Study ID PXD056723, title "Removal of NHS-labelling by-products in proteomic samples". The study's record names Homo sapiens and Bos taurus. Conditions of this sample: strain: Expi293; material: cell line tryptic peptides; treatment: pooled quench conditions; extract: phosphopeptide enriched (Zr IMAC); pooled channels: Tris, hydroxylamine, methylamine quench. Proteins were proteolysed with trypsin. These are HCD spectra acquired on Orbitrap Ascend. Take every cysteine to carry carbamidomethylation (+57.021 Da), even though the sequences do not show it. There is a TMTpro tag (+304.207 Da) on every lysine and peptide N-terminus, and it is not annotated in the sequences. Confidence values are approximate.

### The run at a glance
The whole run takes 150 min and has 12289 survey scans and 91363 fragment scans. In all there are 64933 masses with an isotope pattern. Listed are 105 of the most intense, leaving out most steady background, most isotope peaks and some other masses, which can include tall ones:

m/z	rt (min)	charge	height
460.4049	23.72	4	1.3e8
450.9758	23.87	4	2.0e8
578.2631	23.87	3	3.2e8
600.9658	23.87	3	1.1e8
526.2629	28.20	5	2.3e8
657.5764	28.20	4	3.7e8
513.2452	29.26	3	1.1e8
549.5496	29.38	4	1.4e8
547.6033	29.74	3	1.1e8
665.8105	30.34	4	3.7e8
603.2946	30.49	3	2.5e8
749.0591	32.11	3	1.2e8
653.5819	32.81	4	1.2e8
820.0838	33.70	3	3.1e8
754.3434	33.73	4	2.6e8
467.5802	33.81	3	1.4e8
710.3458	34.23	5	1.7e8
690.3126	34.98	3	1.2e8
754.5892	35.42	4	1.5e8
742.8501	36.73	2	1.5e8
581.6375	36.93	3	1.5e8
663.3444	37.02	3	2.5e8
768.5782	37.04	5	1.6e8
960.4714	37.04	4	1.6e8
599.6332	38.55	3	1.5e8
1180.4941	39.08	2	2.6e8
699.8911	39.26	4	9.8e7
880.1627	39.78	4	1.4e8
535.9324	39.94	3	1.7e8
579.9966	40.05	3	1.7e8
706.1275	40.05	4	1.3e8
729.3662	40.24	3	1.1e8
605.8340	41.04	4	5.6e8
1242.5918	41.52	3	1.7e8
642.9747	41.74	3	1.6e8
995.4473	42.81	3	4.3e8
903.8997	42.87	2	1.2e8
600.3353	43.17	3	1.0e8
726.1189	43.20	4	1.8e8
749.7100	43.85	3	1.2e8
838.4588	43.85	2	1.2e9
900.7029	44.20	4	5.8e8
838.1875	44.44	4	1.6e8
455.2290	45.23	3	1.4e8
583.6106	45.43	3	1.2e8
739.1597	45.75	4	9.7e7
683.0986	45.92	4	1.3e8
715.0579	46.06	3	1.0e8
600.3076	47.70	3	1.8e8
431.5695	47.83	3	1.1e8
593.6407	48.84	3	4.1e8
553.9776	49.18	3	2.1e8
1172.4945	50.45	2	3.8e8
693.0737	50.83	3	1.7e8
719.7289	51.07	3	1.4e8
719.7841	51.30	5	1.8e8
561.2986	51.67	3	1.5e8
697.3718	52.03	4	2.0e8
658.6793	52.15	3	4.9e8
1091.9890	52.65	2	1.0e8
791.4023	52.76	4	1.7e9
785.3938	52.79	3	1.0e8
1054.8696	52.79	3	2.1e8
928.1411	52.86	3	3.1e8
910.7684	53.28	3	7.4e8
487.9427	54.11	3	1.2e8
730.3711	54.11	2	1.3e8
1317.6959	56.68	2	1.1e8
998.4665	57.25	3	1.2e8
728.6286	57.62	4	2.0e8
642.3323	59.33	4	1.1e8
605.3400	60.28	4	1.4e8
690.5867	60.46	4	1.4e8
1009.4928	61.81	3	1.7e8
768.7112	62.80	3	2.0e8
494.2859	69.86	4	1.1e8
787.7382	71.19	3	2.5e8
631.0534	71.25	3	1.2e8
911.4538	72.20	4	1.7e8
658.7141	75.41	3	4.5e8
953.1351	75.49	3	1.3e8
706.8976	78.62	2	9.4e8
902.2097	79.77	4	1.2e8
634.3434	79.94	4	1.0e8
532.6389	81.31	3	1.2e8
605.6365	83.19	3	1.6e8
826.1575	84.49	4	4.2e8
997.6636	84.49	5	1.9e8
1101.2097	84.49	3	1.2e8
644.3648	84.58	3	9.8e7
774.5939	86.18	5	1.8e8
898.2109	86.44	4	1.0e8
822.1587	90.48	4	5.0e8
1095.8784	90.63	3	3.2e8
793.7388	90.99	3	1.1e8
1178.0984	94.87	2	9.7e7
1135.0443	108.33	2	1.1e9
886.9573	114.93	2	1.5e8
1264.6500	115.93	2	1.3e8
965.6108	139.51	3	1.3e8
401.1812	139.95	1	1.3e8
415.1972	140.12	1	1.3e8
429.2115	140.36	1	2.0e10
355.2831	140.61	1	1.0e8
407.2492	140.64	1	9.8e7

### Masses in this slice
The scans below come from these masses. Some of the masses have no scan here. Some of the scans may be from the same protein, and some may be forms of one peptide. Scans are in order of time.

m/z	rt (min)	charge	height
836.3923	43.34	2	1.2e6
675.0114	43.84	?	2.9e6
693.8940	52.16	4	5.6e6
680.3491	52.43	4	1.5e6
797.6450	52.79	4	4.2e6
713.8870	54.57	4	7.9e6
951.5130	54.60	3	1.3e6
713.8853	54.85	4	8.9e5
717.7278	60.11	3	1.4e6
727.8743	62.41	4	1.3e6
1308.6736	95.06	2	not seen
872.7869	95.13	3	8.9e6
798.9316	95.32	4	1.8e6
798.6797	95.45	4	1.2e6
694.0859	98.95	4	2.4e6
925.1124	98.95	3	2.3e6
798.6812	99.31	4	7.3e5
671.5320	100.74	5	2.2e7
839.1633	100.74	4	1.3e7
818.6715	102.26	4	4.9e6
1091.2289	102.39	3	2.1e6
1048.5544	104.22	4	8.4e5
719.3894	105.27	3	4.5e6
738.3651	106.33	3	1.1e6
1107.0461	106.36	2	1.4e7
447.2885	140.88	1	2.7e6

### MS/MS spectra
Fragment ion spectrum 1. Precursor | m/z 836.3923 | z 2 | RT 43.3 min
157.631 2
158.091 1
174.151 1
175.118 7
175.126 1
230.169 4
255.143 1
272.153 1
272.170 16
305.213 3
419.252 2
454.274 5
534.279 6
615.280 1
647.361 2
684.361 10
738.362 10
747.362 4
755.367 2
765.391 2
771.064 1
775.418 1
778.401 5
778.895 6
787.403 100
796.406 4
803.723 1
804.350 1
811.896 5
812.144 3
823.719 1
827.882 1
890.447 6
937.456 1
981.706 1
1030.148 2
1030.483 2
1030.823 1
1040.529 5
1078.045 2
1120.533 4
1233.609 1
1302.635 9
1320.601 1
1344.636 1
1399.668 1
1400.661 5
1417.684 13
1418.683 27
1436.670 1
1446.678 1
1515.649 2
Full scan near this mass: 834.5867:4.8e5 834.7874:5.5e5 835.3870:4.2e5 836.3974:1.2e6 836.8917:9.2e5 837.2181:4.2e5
Match: NDLQDTEIS(ph)PR (prob. 0.99)
What each peak is: precursor-H3PO4++ (787.403) | y(2) (272.170) | y(6)-H3PO4 (684.361) | b(9)-H3PO4 (1302.635) | y(1) (175.118) | b(2) (534.279) | b(5) (890.447) | y(9)-H3PO4 (1040.529) | y(4)-H3PO4 (454.274) | b(7) (1120.533) | tag ion (305.213) | b(3) (647.361) | b(1) (419.252) | b(4) (775.418) | y(1)-NH3 (158.091) | y(2)-NH3 (255.143) | precursor-NH3++ (827.882) | b(8) (1233.609)

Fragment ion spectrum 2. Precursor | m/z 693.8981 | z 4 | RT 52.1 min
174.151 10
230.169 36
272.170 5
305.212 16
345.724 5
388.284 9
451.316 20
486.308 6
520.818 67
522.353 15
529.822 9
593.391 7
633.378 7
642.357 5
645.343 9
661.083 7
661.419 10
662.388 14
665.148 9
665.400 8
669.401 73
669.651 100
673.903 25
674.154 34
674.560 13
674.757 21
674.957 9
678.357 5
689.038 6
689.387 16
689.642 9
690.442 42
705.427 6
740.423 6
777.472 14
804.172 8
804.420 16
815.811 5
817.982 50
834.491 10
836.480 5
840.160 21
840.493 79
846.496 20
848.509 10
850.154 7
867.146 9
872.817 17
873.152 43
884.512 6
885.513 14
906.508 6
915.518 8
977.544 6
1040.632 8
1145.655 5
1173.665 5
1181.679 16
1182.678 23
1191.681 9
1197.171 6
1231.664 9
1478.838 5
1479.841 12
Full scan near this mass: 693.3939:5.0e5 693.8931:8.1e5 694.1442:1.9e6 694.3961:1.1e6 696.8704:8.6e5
Match: SKFS(ph)PQKEASPAAK (prob. 0.95)
What each peak is: precursor-H3PO4++++ isotope (669.651) | precursor-H3PO4++++ (669.401) | b(4)-H3PO4++ (520.818) | y(10)++ (817.982) | y(4) (690.442) | y(1) (451.316) | tag ion (305.212) | precursor-H2O++++ (689.387) | y(2) (522.353) | y(5) (777.472) | y(6) (848.509) | precursor-NH3++++ (689.642) | b(4)-H3PO4 (1040.632) | b(6)-H3PO4++ (633.378) | y(3) (593.391) | y(7) (977.544) | y(8)++ (705.427) | b(3)++ (486.308) | y(4)++ (345.724) | b(8)+++ (642.357)

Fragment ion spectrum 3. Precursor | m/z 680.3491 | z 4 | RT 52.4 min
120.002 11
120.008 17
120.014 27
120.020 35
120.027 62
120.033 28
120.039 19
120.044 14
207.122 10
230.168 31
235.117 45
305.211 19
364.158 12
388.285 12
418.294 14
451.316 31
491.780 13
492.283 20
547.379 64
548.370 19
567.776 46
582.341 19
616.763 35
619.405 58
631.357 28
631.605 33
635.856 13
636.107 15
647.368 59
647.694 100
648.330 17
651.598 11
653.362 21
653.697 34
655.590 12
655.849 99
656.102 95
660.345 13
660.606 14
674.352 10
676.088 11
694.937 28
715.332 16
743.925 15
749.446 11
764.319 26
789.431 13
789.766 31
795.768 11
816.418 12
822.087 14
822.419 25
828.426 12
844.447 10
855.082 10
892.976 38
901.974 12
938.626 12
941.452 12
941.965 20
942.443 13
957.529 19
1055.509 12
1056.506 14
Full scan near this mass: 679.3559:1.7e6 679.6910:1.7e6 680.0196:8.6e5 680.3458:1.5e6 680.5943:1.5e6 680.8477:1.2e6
Match: S(ph)LECRSDPES(ph)PIKK (prob. 0.30) or SLECRS(ph)DPES(ph)PIKK (prob. 0.25)
The site of the modification is ambiguous.
What each peak is for the leading candidate: precursor-H3PO4++++ (655.849) | precursor-H3PO4++++ isotope (656.102) | y(4)++ (547.379) | b(7)-H3PO4++ (567.776) | b(7)++ (616.763) | y(1) (451.316) | y(7)-H3PO4++ (694.937) | b(10)-H3PO4++ (764.319) | y(7)++ (743.925) | precursor-NH3++++ (676.088)

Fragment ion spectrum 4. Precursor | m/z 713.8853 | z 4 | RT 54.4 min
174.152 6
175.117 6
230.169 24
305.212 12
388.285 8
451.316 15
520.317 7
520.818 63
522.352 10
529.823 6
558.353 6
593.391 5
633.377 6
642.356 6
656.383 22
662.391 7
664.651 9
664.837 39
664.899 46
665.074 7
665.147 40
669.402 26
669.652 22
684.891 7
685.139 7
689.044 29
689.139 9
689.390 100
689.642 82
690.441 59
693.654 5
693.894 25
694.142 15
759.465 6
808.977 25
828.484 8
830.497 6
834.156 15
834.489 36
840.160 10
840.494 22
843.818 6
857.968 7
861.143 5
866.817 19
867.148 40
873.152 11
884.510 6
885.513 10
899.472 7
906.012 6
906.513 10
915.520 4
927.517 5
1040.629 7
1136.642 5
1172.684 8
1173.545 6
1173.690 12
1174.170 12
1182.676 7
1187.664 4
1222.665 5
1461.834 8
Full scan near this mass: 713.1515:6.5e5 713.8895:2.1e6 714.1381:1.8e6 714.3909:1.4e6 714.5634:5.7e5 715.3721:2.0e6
Compared with scan 2, the neutral mass is about 79.95 Da heavier. The peaks in common include that scan's b(8)+++, y(1), y(2), y(3) and y(4). Shifted by that mass, divided by the ion's charge: scan 2's y(10)++ to 857.968.
Match: SKFS(ph)PQKEAS(ph)PAAK (prob. 0.85) or S(ph)KFSPQKEAS(ph)PAAK (prob. 0.10)
The site of the modification is ambiguous.
What each peak is for the leading candidate: precursor-H3PO4++++ (689.390) | precursor-H3PO4++++ isotope (689.642) | b(4)-H3PO4++ (520.818) | y(4) (690.441) | y(10)-H3PO4++ (808.977) | y(1) (451.316) | tag ion (305.212) | y(2) (522.352) | b(4)-H3PO4 (1040.629) | y(10)++ (857.968) | y(5)-H3PO4 (759.465) | y(6)-H3PO4 (830.497) | b(6)-H3PO4++ (633.377) | b(8)+++ (642.356) | y(3) (593.391)

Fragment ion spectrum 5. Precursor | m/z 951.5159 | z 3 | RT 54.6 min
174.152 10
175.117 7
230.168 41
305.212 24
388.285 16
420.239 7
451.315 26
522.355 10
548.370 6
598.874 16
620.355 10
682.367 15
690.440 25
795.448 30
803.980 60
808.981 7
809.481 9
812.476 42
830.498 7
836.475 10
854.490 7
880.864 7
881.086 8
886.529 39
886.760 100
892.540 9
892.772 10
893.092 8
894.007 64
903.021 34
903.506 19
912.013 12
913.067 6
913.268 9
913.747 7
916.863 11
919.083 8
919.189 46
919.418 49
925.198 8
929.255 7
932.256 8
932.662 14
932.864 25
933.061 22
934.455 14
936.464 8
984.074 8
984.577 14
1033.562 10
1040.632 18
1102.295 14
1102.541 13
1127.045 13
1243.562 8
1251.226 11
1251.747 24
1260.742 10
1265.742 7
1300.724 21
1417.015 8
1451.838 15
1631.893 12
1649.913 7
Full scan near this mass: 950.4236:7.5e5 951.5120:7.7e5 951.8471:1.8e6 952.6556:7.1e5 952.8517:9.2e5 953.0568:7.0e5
The same neutral mass as scan 4, in a different charge state and at about the same time. The peaks in common include scan 4's y(1), y(2) and y(4).
Match: SKFS(ph)PQKEAS(ph)PAAK (prob. 0.75) or S(ph)KFSPQKEAS(ph)PAAK (prob. 0.15)
The site of the modification is ambiguous.
What each peak is for the leading candidate: y(1) (451.315) | y(4) (690.440) | tag ion (305.212) | b(4)-H3PO4 (1040.632) | b(6)++ (682.367) | y(2) (522.355) | y(10)-H3PO4++ isotope (809.481) | b(6)-H3PO4 (1265.742) | y(6)-H3PO4 (830.498) | y(10)-H3PO4++ (808.981)

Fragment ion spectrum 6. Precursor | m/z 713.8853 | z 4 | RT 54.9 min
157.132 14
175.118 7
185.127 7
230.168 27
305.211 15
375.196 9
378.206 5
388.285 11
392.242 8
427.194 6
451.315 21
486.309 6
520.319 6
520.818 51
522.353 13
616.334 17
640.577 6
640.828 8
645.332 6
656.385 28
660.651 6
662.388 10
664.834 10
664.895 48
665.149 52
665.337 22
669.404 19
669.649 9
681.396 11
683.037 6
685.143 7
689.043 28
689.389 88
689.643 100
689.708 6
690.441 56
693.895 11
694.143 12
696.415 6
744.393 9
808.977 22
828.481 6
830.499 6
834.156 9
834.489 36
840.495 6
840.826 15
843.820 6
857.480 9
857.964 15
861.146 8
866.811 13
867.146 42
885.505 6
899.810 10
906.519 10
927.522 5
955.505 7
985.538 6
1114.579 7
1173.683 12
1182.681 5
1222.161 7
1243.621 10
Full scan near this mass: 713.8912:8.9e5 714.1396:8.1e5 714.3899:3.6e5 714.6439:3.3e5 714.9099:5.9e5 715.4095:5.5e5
Same precursor as scan 4 and at about the same time. The peaks in common include that scan's y(1), y(2), y(4) and y(10)++.
Match: SKFS(ph)PQKEAS(ph)PAAK (prob. 0.99)
What each peak is: precursor-H3PO4++++ isotope (689.643) | precursor-H3PO4++++ (689.389) | y(4) (690.441) | b(4)-H3PO4++ (520.818) | y(10)-H3PO4++ (808.977) | y(1) (451.315) | y(10)++ (857.964) | tag ion (305.211) | y(2) (522.353) | b(1) (392.242) | y(8)-H3PO4++ (696.415) | b(3)++ (486.309) | y(6)-H3PO4 (830.499)

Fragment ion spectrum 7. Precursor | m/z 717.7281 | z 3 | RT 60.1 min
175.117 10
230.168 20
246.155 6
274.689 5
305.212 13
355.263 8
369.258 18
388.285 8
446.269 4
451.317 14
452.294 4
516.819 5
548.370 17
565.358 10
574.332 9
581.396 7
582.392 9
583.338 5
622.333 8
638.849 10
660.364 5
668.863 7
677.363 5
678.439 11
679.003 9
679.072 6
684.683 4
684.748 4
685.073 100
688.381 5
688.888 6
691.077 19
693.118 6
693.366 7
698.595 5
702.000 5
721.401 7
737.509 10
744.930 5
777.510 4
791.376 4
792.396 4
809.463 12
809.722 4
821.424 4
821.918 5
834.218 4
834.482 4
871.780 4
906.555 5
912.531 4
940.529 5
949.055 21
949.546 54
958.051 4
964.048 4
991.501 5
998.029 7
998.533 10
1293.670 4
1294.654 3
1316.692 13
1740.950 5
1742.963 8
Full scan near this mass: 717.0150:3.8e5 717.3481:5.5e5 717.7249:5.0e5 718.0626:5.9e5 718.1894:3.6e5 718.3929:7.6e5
Match: KPS(ph)EDEVLNK (prob. 0.99)
What each peak is: precursor-H3PO4+++ (685.073) | b(1)++ (369.258) | y(1) (451.317) | tag ion (305.212) | y(9)-H3PO4 (1316.692) | y(3) (678.439) | y(2) (565.358) | b(1) (737.509) | b(6)-H3PO4++ (638.849) | b(5)-H3PO4++ (574.332) | b(7)-H3PO4++ isotope (688.888) | y(5) (906.555) | b(4)-H3PO4++ (516.819) | b(8)-H3PO4++ (744.930) | b(7)-H3PO4++ (688.381) | b(3)-H3PO4++ (452.294) | y(4) (777.510)

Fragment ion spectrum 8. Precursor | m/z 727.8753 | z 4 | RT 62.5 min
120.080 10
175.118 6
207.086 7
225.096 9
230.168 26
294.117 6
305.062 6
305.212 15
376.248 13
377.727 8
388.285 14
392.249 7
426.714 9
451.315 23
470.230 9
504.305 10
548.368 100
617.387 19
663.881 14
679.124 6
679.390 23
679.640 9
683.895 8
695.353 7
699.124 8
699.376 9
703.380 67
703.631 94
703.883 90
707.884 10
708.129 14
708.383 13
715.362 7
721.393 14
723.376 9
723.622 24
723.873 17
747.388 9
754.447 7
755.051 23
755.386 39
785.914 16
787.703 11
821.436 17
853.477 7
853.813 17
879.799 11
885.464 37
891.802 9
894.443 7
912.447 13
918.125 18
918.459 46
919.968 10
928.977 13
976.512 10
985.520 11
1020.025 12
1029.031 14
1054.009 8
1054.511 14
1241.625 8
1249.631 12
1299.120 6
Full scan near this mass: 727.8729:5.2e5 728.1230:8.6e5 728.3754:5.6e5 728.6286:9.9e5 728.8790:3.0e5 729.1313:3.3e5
Match: AQNEFKDEAQSLSHS(ph)PK (prob. 0.99)
What each peak is: y(2) (548.368) | precursor-H3PO4++++ isotope (703.631) | precursor-H3PO4++++ 2nd isotope (703.883) | precursor-H3PO4++++ (703.380) | b(10)++ (885.464) | precursor-NH3++++ (723.622) | y(1) (451.315) | y(3)-H3PO4 (617.387) | precursor-NH3++++ isotope (723.873) | b(9)++ (821.436) | b(8)++ (785.914) | tag ion (305.212) | b(13)++ (1029.031) | b(6)++ (663.881) | b(7)++ (721.393) | b(1) (376.248) | b(11)++ (928.977) | b(13)-H2O++ (1020.025) | b(12)++ (985.520) | b(15)+++ (787.703) | b(12)-H2O++ (976.512) | b(11)-H2O++ (919.968) | b(2) (504.305) | Imm-F (120.080) | y(5)++ (470.230) | internal-SH (225.096) | b(4) (747.388) | precursor-H2O++++ (723.376) | y(4)++ (426.714) | y(4)-H3PO4++ (377.727) | y(3) (715.362) | internal-SH-H2O (207.086) | y(4)-H3PO4 (754.447) | internal-HS(ph) (305.062)

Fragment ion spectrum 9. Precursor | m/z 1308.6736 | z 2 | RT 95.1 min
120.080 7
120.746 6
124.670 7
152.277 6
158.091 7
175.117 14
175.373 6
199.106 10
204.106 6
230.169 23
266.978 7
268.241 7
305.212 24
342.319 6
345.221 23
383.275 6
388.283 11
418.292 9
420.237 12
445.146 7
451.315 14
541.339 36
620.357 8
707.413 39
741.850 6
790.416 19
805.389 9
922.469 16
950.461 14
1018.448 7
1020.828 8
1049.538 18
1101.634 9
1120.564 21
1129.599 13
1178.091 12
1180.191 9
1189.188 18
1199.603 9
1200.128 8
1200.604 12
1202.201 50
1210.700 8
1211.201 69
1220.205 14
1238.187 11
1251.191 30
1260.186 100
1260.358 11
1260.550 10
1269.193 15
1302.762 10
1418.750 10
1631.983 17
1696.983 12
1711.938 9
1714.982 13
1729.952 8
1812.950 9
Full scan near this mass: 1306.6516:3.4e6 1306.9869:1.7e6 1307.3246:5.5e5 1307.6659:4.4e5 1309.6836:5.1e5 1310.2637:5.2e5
Match: DLSTS(ph)PKPSPIPS(ph)PVLGR (prob. 0.65) or DLST(ph)SPKPSPIPS(ph)PVLGR (prob. 0.20)
The site of the modification is ambiguous.
What each peak is for the leading candidate: y(7)-H3PO4 (707.413) | y(5) (541.339) | tag ion (305.212) | y(3) (345.221) | b(5)-H3PO4 (790.416) | y(1) (175.117) | y(11) isotope (1200.604) | b(1) (420.237) | y(7) (805.389) | y(11) (1199.603) | y(13)-NH3 (1711.938) | y(11)-H3PO4 (1101.634) | b(3) (620.357) | y(1)-NH3 (158.091)

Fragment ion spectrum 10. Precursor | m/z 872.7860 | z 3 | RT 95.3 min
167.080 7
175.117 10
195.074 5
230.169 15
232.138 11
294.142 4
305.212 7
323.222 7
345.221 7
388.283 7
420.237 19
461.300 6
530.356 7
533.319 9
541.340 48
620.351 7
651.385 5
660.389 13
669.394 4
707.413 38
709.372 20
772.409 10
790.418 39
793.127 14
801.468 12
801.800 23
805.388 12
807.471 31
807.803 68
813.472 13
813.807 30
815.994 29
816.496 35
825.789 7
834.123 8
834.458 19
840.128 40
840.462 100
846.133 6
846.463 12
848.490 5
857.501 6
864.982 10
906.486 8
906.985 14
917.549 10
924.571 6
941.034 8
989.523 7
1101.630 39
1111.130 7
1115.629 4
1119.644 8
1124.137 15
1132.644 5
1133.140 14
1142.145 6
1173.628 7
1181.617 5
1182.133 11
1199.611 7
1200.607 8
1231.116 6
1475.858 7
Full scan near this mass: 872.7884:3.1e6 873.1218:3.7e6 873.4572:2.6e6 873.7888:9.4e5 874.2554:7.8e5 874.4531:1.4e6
Match: DLSTS(ph)PKPSPIPS(ph)PVLGR (prob. 0.90) or DLST(ph)SPKPSPIPS(ph)PVLGR (prob. 0.05)
The site of the modification is ambiguous.
What each peak is for the leading candidate: precursor-H3PO4+++ isotope (840.462) | y(5) (541.340) | precursor-H3PO4+++ (840.128) | b(5)-H3PO4 (790.418) | y(11)-H3PO4 (1101.630) | y(7)-H3PO4 (707.413) | y(13)-H3PO4++ isotope (816.496) | y(13)-H3PO4++ (815.994) | b(7)++ (709.372) | b(1) (420.237) | b(11)++ isotope (906.985) | b(7)-H3PO4++ (660.389) | y(7) (805.388) | y(2) (232.138) | y(1) (175.117) | y(13)++ (864.982) | y(9)-H3PO4 (917.549) | b(2) (533.319) | b(11)++ (906.486) | y(11) isotope (1200.607) | y(11) (1199.611) | y(3) (345.221) | b(3) (620.351) | tag ion (305.212) | internal-PK (530.356) | b(13)-H3PO4++ (989.523) | b(11)-H3PO4++ (857.501) | internal-PKPSPI (924.571)

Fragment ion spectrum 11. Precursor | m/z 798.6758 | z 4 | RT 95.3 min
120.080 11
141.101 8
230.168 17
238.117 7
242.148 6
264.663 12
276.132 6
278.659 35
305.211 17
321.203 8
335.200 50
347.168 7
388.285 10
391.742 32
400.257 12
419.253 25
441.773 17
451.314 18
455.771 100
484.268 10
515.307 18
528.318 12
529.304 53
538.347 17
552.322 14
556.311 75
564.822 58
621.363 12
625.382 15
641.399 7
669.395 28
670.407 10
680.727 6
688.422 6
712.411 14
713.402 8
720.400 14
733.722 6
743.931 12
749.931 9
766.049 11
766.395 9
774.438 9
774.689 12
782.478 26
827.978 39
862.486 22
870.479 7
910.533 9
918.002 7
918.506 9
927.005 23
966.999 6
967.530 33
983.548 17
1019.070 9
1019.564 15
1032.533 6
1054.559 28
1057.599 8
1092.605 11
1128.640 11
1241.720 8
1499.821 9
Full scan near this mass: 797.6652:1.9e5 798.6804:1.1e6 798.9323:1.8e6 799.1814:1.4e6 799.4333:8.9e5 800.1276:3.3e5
Match: NHLLQFALES(ph)PAKSPASSSSK (prob. 0.99)
What each peak is: b(5)++ (455.771) | b(2) (556.311) | b(7)++ (564.822) | b(6)++ (529.304) | b(3)++ (335.200) | y(11)++ (827.978) | b(2)++ (278.659) | y(7) (967.530) | b(4)++ (391.742) | b(3) (669.395) | y(8) (1054.559) | b(4) (782.478) | b(1) (419.253) | y(13)-H3PO4++ (927.005) | y(12)-H3PO4++ (862.486) | y(1) (451.314) | tag ion (305.211) | y(14)-H3PO4++ (983.548) | y(2) (538.347) | y(3) (625.382) | y(15)-H3PO4++ isotope (1019.564) | y(4) (712.411) | b(10)-H3PO4++ (720.400) | y(11)+++ (552.322) | a(2) (528.318) | b(8)++ (621.363) | y(9)++ (743.931) | Imm-F (120.080) | y(16)-H3PO4++ (1092.605) | b(7) (1128.640) | y(7)++ (484.268) | y(15)-H3PO4++ (1019.070) | b(5) (910.533) | b(8) (1241.720) | b(6) (1057.599) | a(3) (641.399) | y(6) (870.479) | internal-QFA (347.168) | y(13)-H2O++ (966.999) | y(14)++ (1032.533) | internal-PAKS (688.422) | internal-LQ (242.148) | internal-QF (276.132)

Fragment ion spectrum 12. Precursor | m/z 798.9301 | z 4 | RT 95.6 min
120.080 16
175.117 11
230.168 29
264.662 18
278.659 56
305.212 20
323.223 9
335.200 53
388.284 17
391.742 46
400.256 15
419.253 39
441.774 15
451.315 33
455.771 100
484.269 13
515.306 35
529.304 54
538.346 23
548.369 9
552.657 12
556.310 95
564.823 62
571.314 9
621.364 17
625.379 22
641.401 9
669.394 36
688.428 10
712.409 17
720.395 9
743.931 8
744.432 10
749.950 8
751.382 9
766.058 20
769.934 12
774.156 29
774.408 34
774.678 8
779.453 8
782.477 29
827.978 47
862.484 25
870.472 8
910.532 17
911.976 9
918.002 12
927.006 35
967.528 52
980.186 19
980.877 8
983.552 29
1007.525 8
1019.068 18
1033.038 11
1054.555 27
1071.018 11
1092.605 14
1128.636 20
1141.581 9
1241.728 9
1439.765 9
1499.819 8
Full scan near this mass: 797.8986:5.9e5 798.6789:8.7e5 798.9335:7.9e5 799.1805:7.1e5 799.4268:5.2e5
Match: NHLLQFALES(ph)PAKSPASSSSK picked at isotope +1 (prob. 0.99)
What each peak is: b(5)++ (455.771) | b(2) (556.310) | b(7)++ (564.823) | b(2)++ (278.659) | b(6)++ (529.304) | b(3)++ (335.200) | y(7) (967.528) | y(11)++ (827.978) | b(4)++ (391.742) | b(1) (419.253) | b(3) (669.394) | y(13)-H3PO4++ (927.006) | y(1) (451.315) | b(4) (782.477) | y(14)-H3PO4++ (983.552) | y(8) (1054.555) | y(12)-H3PO4++ (862.484) | y(2) (538.346) | y(3) (625.379) | tag ion (305.212) | b(7) (1128.636) | y(15)-H3PO4++ (1019.068) | y(4) (712.409) | b(5) (910.532) | b(8)++ (621.364) | Imm-F (120.080) | y(16)-H3PO4++ (1092.605) | y(7)++ (484.269) | internal-PAKS (688.428) | y(9)++ isotope (744.432) | b(10)-H3PO4++ (720.395) | y(16)++ (1141.581) | b(8) (1241.728) | a(3) (641.401) | y(9)++ (743.931) | y(6) (870.472) | y(10)++ (779.453)

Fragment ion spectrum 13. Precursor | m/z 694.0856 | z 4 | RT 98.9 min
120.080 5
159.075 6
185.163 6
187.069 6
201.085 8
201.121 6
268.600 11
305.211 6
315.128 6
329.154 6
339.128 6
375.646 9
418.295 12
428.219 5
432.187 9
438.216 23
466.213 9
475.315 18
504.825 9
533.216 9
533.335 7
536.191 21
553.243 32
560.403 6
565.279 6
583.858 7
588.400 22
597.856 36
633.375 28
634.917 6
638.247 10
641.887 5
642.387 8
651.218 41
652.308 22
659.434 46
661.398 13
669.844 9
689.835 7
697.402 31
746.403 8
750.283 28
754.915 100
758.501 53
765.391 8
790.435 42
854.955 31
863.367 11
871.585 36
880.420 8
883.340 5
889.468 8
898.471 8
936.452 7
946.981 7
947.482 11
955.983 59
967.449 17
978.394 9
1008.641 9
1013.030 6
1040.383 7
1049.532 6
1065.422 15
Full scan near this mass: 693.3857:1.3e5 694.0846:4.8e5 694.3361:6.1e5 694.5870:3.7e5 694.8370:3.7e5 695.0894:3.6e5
Match: LGIAVIHGEAQDAESDLVDGRHS(ph) (prob. 0.99)
What each peak is: b(12)++ (754.915) | b(16)++ (955.983) | b(5) (758.501) | b(4) (659.434) | b(13)++ (790.435) | y(5) (651.218) | b(9)++ (597.856) | b(6) (871.585) | y(5)-H3PO4 (553.243) | b(11)++ (697.402) | b(14)++ (854.955) | y(6) (750.283) | b(10)++ (633.375) | y(4)-H3PO4 (438.216) | b(3) (588.400) | y(6)-H3PO4 (652.308) | y(4) (536.191) | b(2) (475.315) | y(9)-H3PO4 (967.449) | y(9) (1065.422) | b(1) (418.295) | b(16)-H2O++ isotope (947.482) | y(7) (863.367) | y(4)++ (268.600) | y(8) (978.394) | b(7)++ (504.825) | b(7) (1008.641) | internal-DGRH (466.213) | y(7)++ (432.187) | y(6)++ (375.646) | y(9)++ (533.216) | y(7)-H3PO4 (765.391) | b(15)++ (898.471) | internal-EA (201.085) | y(8)-H3PO4 (880.420) | b(12)-NH3++ (746.403) | b(15)-H2O++ (889.468) | b(16)-H2O++ (946.981) | b(8)++ (533.335) | precursor-NH3++++ (689.835) | internal-GE (187.069) | tag ion (305.211) | y(17)+++ (634.917) | internal-GE-CO (159.075) | internal-AQD (315.128) | internal-DGR (329.154) | a(3) (560.403) | internal-VDGR (428.219) | y(16)++ (883.340)

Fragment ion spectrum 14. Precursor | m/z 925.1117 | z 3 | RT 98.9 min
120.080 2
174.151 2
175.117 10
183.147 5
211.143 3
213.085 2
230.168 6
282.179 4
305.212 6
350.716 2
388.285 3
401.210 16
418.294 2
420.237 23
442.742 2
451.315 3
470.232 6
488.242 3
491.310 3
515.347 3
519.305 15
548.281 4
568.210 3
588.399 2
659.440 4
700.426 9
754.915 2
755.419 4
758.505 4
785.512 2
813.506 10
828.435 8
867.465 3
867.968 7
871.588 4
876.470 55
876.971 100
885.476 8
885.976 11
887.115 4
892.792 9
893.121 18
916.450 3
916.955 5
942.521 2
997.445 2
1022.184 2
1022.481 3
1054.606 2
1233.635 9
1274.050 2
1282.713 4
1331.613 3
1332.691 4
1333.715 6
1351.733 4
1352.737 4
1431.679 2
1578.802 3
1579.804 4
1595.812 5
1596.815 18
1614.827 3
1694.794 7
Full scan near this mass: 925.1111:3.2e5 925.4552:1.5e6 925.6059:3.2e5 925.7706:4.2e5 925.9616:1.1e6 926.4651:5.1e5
Match: LGIAVIHGEAQDAES(ph)DLVDGRHS (prob. 0.20) or DVMGSSAGAGSGEFHVY(ph)RHLRR (prob. 0.15)
What each peak is for the leading candidate: tag ion (305.212) | b(4) (659.440) | b(5) (758.505) | b(6) (871.588) | b(12)++ isotope (755.419) | b(3) (588.399) | b(1) (418.294) | b(12)++ (754.915)

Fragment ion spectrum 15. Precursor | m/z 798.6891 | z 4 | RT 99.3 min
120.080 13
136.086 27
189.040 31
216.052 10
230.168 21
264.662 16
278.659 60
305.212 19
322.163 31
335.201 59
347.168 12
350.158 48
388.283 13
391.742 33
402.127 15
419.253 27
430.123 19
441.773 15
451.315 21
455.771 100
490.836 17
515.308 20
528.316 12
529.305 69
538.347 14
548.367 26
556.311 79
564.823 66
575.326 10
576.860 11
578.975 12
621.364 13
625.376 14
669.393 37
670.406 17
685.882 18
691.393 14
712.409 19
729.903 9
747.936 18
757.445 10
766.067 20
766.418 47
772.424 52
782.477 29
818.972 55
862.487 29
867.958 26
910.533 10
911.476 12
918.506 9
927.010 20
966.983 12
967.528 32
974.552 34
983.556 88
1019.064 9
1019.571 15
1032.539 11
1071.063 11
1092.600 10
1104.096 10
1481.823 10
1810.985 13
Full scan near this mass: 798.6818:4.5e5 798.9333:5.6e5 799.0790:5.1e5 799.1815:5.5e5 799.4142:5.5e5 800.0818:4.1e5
The same precursor as scan 11, but 4 min later. A modification may sit on another residue here, which would move the fragments between the two sites. Recurring here: scan 11's b(7)++, b(8)++, y(1), y(2), y(3), y(4), y(7) and y(14)++.
Match: NHLLQFALESPAKS(ph)PASSSSK (prob. 0.85)
What each peak is: b(5)++ (455.771) | y(14)-H3PO4++ (983.556) | b(2) (556.311) | b(6)++ (529.305) | b(7)++ (564.823) | b(2)++ (278.659) | b(3)++ (335.201) | y(11)-H3PO4++ (818.972) | b(3) (669.393) | b(4)++ (391.742) | y(7) (967.528) | y(12)-H3PO4++ (862.487) | b(4) (782.477) | b(1) (419.253) | y(11)++ (867.958) | y(1) (451.315) | y(13)-H3PO4++ (927.010) | tag ion (305.212) | y(4) (712.409) | b(9)++ (685.882) | y(15)-H3PO4++ isotope (1019.571) | y(2) (538.347) | y(3) (625.376) | b(8)++ (621.364) | Imm-F (120.080) | y(13)-H2O++ (966.983) | internal-QFA (347.168) | a(2) (528.316) | y(12)++ (911.476) | y(11)+++ (578.975) | y(14)++ (1032.539) | y(16)-H3PO4++ (1092.600) | b(14)-H2O++ (1104.096) | b(5) (910.533) | y(15)-H3PO4++ (1019.064)

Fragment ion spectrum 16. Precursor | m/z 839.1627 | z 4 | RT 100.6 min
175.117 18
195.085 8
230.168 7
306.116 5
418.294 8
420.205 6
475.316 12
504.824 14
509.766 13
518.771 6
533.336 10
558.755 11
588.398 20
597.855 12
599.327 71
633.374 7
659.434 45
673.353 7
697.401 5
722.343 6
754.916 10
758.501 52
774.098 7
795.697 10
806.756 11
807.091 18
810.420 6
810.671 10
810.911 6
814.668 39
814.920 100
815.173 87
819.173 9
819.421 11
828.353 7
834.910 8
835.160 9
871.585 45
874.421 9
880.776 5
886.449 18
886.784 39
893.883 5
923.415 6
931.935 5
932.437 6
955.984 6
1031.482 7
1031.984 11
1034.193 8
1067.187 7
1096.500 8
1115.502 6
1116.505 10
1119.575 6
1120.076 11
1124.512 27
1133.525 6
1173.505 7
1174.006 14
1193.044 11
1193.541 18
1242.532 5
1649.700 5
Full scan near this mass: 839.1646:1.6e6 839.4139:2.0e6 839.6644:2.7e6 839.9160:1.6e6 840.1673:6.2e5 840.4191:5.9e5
Compared with scan 13, this peptide measures about 580.31 Da heavier. Recurring here: that scan's b(6), b(7)++, b(8)++, b(9)++, b(10)++, b(11)++, b(12)++ and b(16)++. Moved by the same mass, divided by the ion's charge: that scan's y(4) to 1116.505 (y(9) here), y(4)++ to 558.755 (y(9)++ here), y(7)++ to 722.343 (y(12)++ here), y(16)++ to 1173.505 (y(21)++ here), y(17)+++ to 828.353 (y(22)+++ here).
Match: LGIAVIHGEAQDAESDLVDGRHS(ph)PPMVR (prob. 0.99)
What each peak is: precursor-H3PO4++++ isotope (814.920) | precursor-H3PO4++++ 2nd isotope (815.173) | y(5) (599.327) | b(5) (758.501) | b(4) (659.434) | b(6) (871.585) | precursor-H3PO4++++ (814.668) | y(21)-H3PO4++ (1124.512) | b(3) (588.398) | y(1) (175.117) | y(22)-H3PO4++ isotope (1193.541) | b(7)++ (504.824) | y(21)++ isotope (1174.006) | y(9)-H3PO4++ (509.766) | b(2) (475.316) | b(9)++ (597.855) | b(19)++ isotope (1120.076) | y(19)-H3PO4++ isotope (1031.984) | y(22)-H3PO4++ (1193.044) | y(9)++ (558.755) | b(8)++ (533.336) | y(9) (1116.505) | b(12)++ (754.916) | precursor-NH3++++ isotope (835.160) | y(16)-H3PO4++ (874.421) | b(1) (418.294) | precursor-NH3++++ (834.910) | internal-HG (195.085) | y(22)+++ (828.353) | y(12)-H3PO4++ (673.353) | b(10)++ (633.374) | y(21)++ (1173.505) | y(19)-H3PO4++ (1031.482) | y(12)++ (722.343) | y(17)-H3PO4++ isotope (932.437) | b(16)++ (955.984) | b(19)++ (1119.575) | y(16)++ (923.415) | b(11)++ (697.401) | y(17)-H3PO4++ (931.935)

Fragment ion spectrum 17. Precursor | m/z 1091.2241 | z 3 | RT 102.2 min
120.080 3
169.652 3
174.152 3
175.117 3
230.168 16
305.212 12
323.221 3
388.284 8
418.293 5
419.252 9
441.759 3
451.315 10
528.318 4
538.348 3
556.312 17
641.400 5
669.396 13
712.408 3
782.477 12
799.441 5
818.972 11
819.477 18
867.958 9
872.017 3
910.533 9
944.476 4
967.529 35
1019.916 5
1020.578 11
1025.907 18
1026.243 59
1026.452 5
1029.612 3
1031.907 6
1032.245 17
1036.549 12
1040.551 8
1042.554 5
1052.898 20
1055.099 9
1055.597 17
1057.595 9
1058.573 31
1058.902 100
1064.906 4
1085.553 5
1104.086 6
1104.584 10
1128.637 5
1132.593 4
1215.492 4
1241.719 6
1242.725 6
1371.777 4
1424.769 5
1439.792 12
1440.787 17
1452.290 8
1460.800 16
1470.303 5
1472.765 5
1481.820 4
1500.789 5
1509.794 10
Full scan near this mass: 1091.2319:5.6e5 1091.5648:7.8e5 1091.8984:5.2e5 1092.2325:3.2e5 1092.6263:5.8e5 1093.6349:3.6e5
Relative to scan 15, this peptide measures about 79.92 Da heavier. Recurring here: that scan's b(3), b(4), b(5), y(1), y(2), y(4), y(7) and y(11)++.
Match: NHLLQFALES(ph)PAKS(ph)PASSSSK (prob. 0.99)
What each peak is: precursor-H3PO4+++ isotope (1058.902) | y(7) (967.529) | precursor-H3PO4+++ (1058.573) | y(11)-H3PO4++ isotope (819.477) | b(2) (556.312) | b(10)-H3PO4 isotope (1440.787) | b(3) (669.396) | b(10)-H3PO4 (1439.792) | b(4) (782.477) | y(8)-H3PO4 (1036.549) | tag ion (305.212) | y(11)-H3PO4++ (818.972) | b(14)-H3PO4++ isotope (1104.584) | y(1) (451.315) | y(11)++ (867.958) | b(6) (1057.595) | b(1) (419.252) | b(5) (910.533) | b(8) isotope (1242.725) | b(14)-H3PO4++ (1104.086) | b(8) (1241.719) | y(5) (799.441) | precursor-NH3+++ (1085.553) | a(3) (641.400) | b(7) (1128.637) | y(16)-H3PO4++ (1132.593) | a(2) (528.318) | Imm-F (120.080) | y(4) (712.408) | y(2) (538.348) | a(6) (1029.612)

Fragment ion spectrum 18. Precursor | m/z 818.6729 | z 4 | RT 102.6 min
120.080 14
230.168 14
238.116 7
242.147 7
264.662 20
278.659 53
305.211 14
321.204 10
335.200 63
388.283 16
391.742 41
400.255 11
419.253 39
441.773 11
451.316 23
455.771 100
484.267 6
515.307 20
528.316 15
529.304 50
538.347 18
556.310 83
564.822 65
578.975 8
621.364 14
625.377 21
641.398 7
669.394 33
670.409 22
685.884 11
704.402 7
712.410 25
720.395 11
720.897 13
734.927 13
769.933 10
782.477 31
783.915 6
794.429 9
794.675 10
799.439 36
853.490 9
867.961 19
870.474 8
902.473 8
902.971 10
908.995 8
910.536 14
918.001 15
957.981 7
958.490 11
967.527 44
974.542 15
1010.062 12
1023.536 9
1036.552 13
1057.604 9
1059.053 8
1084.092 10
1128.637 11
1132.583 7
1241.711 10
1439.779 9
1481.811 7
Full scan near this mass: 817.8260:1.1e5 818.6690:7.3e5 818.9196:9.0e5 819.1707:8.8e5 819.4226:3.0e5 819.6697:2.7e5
The same neutral mass as scan 17, in a different charge state and at about the same time. Recurring here: scan 17's b(7), b(8), y(1), y(2), y(4), y(5), y(7) and y(11)++.
Match: NHLLQFALES(ph)PAKS(ph)PASSSSK (prob. 0.99)
What each peak is: b(5)++ (455.771) | b(2) (556.310) | b(7)++ (564.822) | b(3)++ (335.200) | b(2)++ (278.659) | b(6)++ (529.304) | y(7) (967.527) | b(4)++ (391.742) | b(1) (419.253) | y(5) (799.439) | b(3) (669.394) | b(4) (782.477) | y(4) (712.410) | y(1) (451.316) | y(3) (625.377) | y(11)++ (867.961) | y(2) (538.347) | a(2) (528.316) | b(5) (910.536) | tag ion (305.211) | b(8)++ (621.364) | Imm-F (120.080) | y(9)-H3PO4++ (734.927) | b(10)-H3PO4++ isotope (720.897) | y(8)-H3PO4 (1036.552) | b(9)++ (685.884) | b(10)-H3PO4++ (720.395) | b(7) (1128.637) | y(12)-H3PO4++ isotope (902.971) | b(8) (1241.711) | b(6) (1057.604) | y(14)-H3PO4++ (1023.536) | b(10)-H3PO4 (1439.779) | y(11)+++ (578.975) | y(15)-H3PO4++ (1059.053) | y(12)-H3PO4++ (902.473) | y(6) (870.474) | internal-LQ (242.147) | y(16)-H3PO4++ (1132.583) | a(3) (641.398) | y(9)++ (783.915) | y(7)++ (484.267)

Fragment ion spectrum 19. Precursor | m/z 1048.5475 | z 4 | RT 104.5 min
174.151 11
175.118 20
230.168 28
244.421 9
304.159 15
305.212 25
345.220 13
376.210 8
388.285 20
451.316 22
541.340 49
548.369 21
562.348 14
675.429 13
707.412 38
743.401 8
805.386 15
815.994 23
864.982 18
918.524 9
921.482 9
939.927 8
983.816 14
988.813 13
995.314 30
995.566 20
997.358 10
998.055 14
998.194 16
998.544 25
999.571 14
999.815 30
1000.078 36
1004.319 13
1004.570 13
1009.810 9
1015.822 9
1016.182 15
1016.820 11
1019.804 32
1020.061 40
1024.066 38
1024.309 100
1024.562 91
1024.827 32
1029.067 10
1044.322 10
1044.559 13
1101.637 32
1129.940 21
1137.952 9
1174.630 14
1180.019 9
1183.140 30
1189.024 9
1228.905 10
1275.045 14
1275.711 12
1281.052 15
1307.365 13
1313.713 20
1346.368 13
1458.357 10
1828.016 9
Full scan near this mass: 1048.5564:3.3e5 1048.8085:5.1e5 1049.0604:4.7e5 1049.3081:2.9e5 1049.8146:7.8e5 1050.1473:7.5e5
Against scan 10, this peptide measures about 1574.82 Da heavier. Recurring here: that scan's y(1), y(3), y(5), y(7) and y(13)++.
Match: TGVLNENTVSAGKDLSTS(ph)PKPSPIPS(ph)PVLGR (prob. 0.70) or TGVLNENTVSAGKDLS(ph)TSPKPSPIPS(ph)PVLGR (prob. 0.05) or TGVLNENT(ph)VSAGKDLSTSPKPSPIPS(ph)PVLGR (prob. 0.05)
The site of the modification is ambiguous.
What each peak is for the leading candidate: precursor-H3PO4++++ isotope (1024.309) | precursor-H3PO4++++ 2nd isotope (1024.562) | y(5) (541.340) | precursor-H3PO4++++ (1024.066) | y(7)-H3PO4 (707.412) | y(11)-H3PO4 (1101.637) | b(18)-H3PO4++ (1183.140) | tag ion (305.212) | y(13)-H3PO4++ (815.994) | y(1) (175.118) | y(13)++ (864.982) | b(20)+++ (998.194) | y(7) (805.386) | b(3) (562.348) | b(14)++ (998.055) | b(4) (675.429) | y(10)-H3PO4 (1004.570) | y(3) (345.220) | b(6) (918.524)

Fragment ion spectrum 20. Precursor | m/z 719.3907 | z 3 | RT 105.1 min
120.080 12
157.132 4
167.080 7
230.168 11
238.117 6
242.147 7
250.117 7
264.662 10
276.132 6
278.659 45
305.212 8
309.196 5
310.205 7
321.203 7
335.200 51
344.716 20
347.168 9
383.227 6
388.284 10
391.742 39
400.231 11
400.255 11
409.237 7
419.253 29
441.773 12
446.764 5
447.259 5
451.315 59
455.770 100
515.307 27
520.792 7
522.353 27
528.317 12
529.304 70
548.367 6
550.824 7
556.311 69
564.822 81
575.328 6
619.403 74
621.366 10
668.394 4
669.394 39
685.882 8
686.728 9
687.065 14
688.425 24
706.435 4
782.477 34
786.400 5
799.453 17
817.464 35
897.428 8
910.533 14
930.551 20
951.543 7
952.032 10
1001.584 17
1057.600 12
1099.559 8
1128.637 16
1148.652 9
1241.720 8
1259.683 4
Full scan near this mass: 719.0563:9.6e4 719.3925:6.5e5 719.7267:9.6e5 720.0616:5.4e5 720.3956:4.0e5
Against scan 11, this peptide measures about 1035.52 Da lighter. The peaks in common include that scan's b(5)++, b(6), b(6)++, b(7), b(7)++, b(8), b(8)++ and y(1).
Match: NHLLQFALES(ph)PAK (prob. 0.99)
What each peak is: b(5)++ (455.770) | b(7)++ (564.822) | y(3) (619.403) | b(6)++ (529.304) | b(2) (556.311) | y(1) (451.315) | b(3)++ (335.200) | b(2)++ (278.659) | b(3) (669.394) | b(4)++ (391.742) | y(5)-H3PO4 (817.464) | b(4) (782.477) | b(1) (419.253) | y(2) (522.353) | y(4)-H3PO4 (688.425) | y(6)-H3PO4 (930.551) | y(4)-H3PO4++ (344.716) | y(7)-H3PO4 (1001.584) | b(7) (1128.637) | precursor-H3PO4+++ isotope (687.065) | b(5) (910.533) | a(2) (528.317) | b(6) (1057.600) | Imm-F (120.080) | b(8)++ (621.366) | internal-QFA (347.168) | precursor-H3PO4+++ (686.728) | y(8)-H3PO4 (1148.652) | b(9)++ (685.882) | b(8) (1241.720) | y(5)-H2O (897.428) | tag ion (305.212) | y(7) (1099.559) | b(6)-NH3++ (520.792) | y(5)-H3PO4++ (409.237) | y(3)++ (310.205) | internal-LQ (242.147) | b(4)-NH3++ (383.227) | internal-QF (276.132) | b(5)-H2O++ (446.764) | y(4) (786.400) | b(5)-NH3++ (447.259)

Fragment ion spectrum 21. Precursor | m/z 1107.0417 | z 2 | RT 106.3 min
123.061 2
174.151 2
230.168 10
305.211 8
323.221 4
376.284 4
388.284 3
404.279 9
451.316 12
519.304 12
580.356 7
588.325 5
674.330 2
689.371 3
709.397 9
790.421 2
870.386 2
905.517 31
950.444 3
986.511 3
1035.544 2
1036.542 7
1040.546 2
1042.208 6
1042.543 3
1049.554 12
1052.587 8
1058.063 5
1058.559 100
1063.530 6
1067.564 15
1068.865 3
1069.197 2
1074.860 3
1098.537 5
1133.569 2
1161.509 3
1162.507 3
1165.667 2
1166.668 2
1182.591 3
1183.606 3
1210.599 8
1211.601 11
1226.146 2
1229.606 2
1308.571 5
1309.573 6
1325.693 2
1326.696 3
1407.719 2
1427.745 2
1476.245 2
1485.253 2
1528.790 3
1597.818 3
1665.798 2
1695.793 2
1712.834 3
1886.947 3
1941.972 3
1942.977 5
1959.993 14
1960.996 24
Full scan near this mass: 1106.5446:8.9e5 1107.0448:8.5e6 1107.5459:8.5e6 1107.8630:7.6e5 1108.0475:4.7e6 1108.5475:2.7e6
Match: VDS(ph)TTCLFPVEEK (prob. 0.95)
What each peak is: y(5) (905.517) | y(1) (451.316) | b(2) (519.304) | b(8)-H3PO4 isotope (1211.601) | b(1) (404.279) | y(3) (709.397) | y(6) (1052.587) | tag ion (305.211) | b(8)-H3PO4 (1210.599) | y(2) (580.356) | b(8) isotope (1309.573) | b(7)-H3PO4 (1063.530) | precursor-H3PO4++ (1058.063) | b(8) (1308.571) | b(3)-H3PO4 (588.325) | precursor-NH3++ (1098.537) | a(1) (376.284) | b(6)-H3PO4 (950.444) | b(7) isotope (1162.507) | b(4)-H3PO4 (689.371) | y(8) isotope (1326.696) | b(7) (1161.509) | y(7) isotope (1166.668) | b(5)-H3PO4 (790.421) | y(8) (1325.693) | y(7) (1165.667) | b(5)-H2O (870.386)

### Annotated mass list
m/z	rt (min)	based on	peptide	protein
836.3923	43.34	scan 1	NDLQDTEIS(ph)PR	RAD18
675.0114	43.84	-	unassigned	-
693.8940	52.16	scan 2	SKFS(ph)PQKEASPAAK	RAD18
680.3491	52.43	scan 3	S(ph)LECRSDPES(ph)PIKK (only a guess)	EHBP1, if the peptide is right
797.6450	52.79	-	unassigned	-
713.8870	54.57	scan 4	SKFS(ph)PQKEAS(ph)PAAK (site uncertain)	RAD18
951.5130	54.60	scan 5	SKFS(ph)PQKEAS(ph)PAAK (site uncertain)	RAD18
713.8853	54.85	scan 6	SKFS(ph)PQKEAS(ph)PAAK	RAD18
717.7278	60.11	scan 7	KPS(ph)EDEVLNK	EHBP1
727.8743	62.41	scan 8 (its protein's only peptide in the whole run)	AQNEFKDEAQSLSHS(ph)PK	PDZD8 (rests on one peptide)
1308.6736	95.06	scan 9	DLSTS(ph)PKPSPIPS(ph)PVLGR (site uncertain)	EHBP1
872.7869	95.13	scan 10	DLSTS(ph)PKPSPIPS(ph)PVLGR (site uncertain)	EHBP1
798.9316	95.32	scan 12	NHLLQFALES(ph)PAKSPASSSSK picked at isotope +1	RAD18
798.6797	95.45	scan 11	NHLLQFALES(ph)PAKSPASSSSK	RAD18
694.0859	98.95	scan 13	LGIAVIHGEAQDAESDLVDGRHS(ph)	PRPSAP2
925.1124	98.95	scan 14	LGIAVIHGEAQDAES(ph)DLVDGRHS (only a guess)	PRPSAP2, if the peptide is right
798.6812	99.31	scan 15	NHLLQFALESPAKS(ph)PASSSSK	RAD18
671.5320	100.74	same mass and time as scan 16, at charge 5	LGIAVIHGEAQDAESDLVDGRHS(ph)PPMVR	PRPSAP2
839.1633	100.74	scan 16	LGIAVIHGEAQDAESDLVDGRHS(ph)PPMVR	PRPSAP2
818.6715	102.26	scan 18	NHLLQFALES(ph)PAKS(ph)PASSSSK	RAD18
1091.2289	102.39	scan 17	NHLLQFALES(ph)PAKS(ph)PASSSSK	RAD18
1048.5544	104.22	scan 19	TGVLNENTVSAGKDLSTS(ph)PKPSPIPS(ph)PVLGR (site uncertain)	EHBP1
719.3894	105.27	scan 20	NHLLQFALES(ph)PAK	RAD18
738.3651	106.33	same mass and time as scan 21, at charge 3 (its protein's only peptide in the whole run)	VDS(ph)TTCLFPVEEK	GFPT1 (rests on one peptide)
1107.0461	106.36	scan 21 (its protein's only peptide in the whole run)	VDS(ph)TTCLFPVEEK	GFPT1 (rests on one peptide)
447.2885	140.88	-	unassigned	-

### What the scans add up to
- Scans 1, 2, 4, 5, 6, 11, 12, 15, 17, 18 and 20: 4 peptides of E3 ubiquitin-protein ligase RAD18 (RAD18, Q9NS91). These scans cover residues 90-110, 155-168 and 463-473 of its 495 residues.
- Scans 7, 9, 10 and 19: 3 peptides of EH domain-binding protein 1 (EHBP1, Q8NDI1). These scans cover residues 411-441 and 1056-1065 of its 1231 residues. Scan 3 may belong here too.
- Scans 13 and 16: 2 peptides of Phosphoribosyl pyrophosphate synthase-associated protein 2 (PRPSAP2, O60256). These scans cover residues 205-232 of its 369 residues. Scan 14 may belong here too.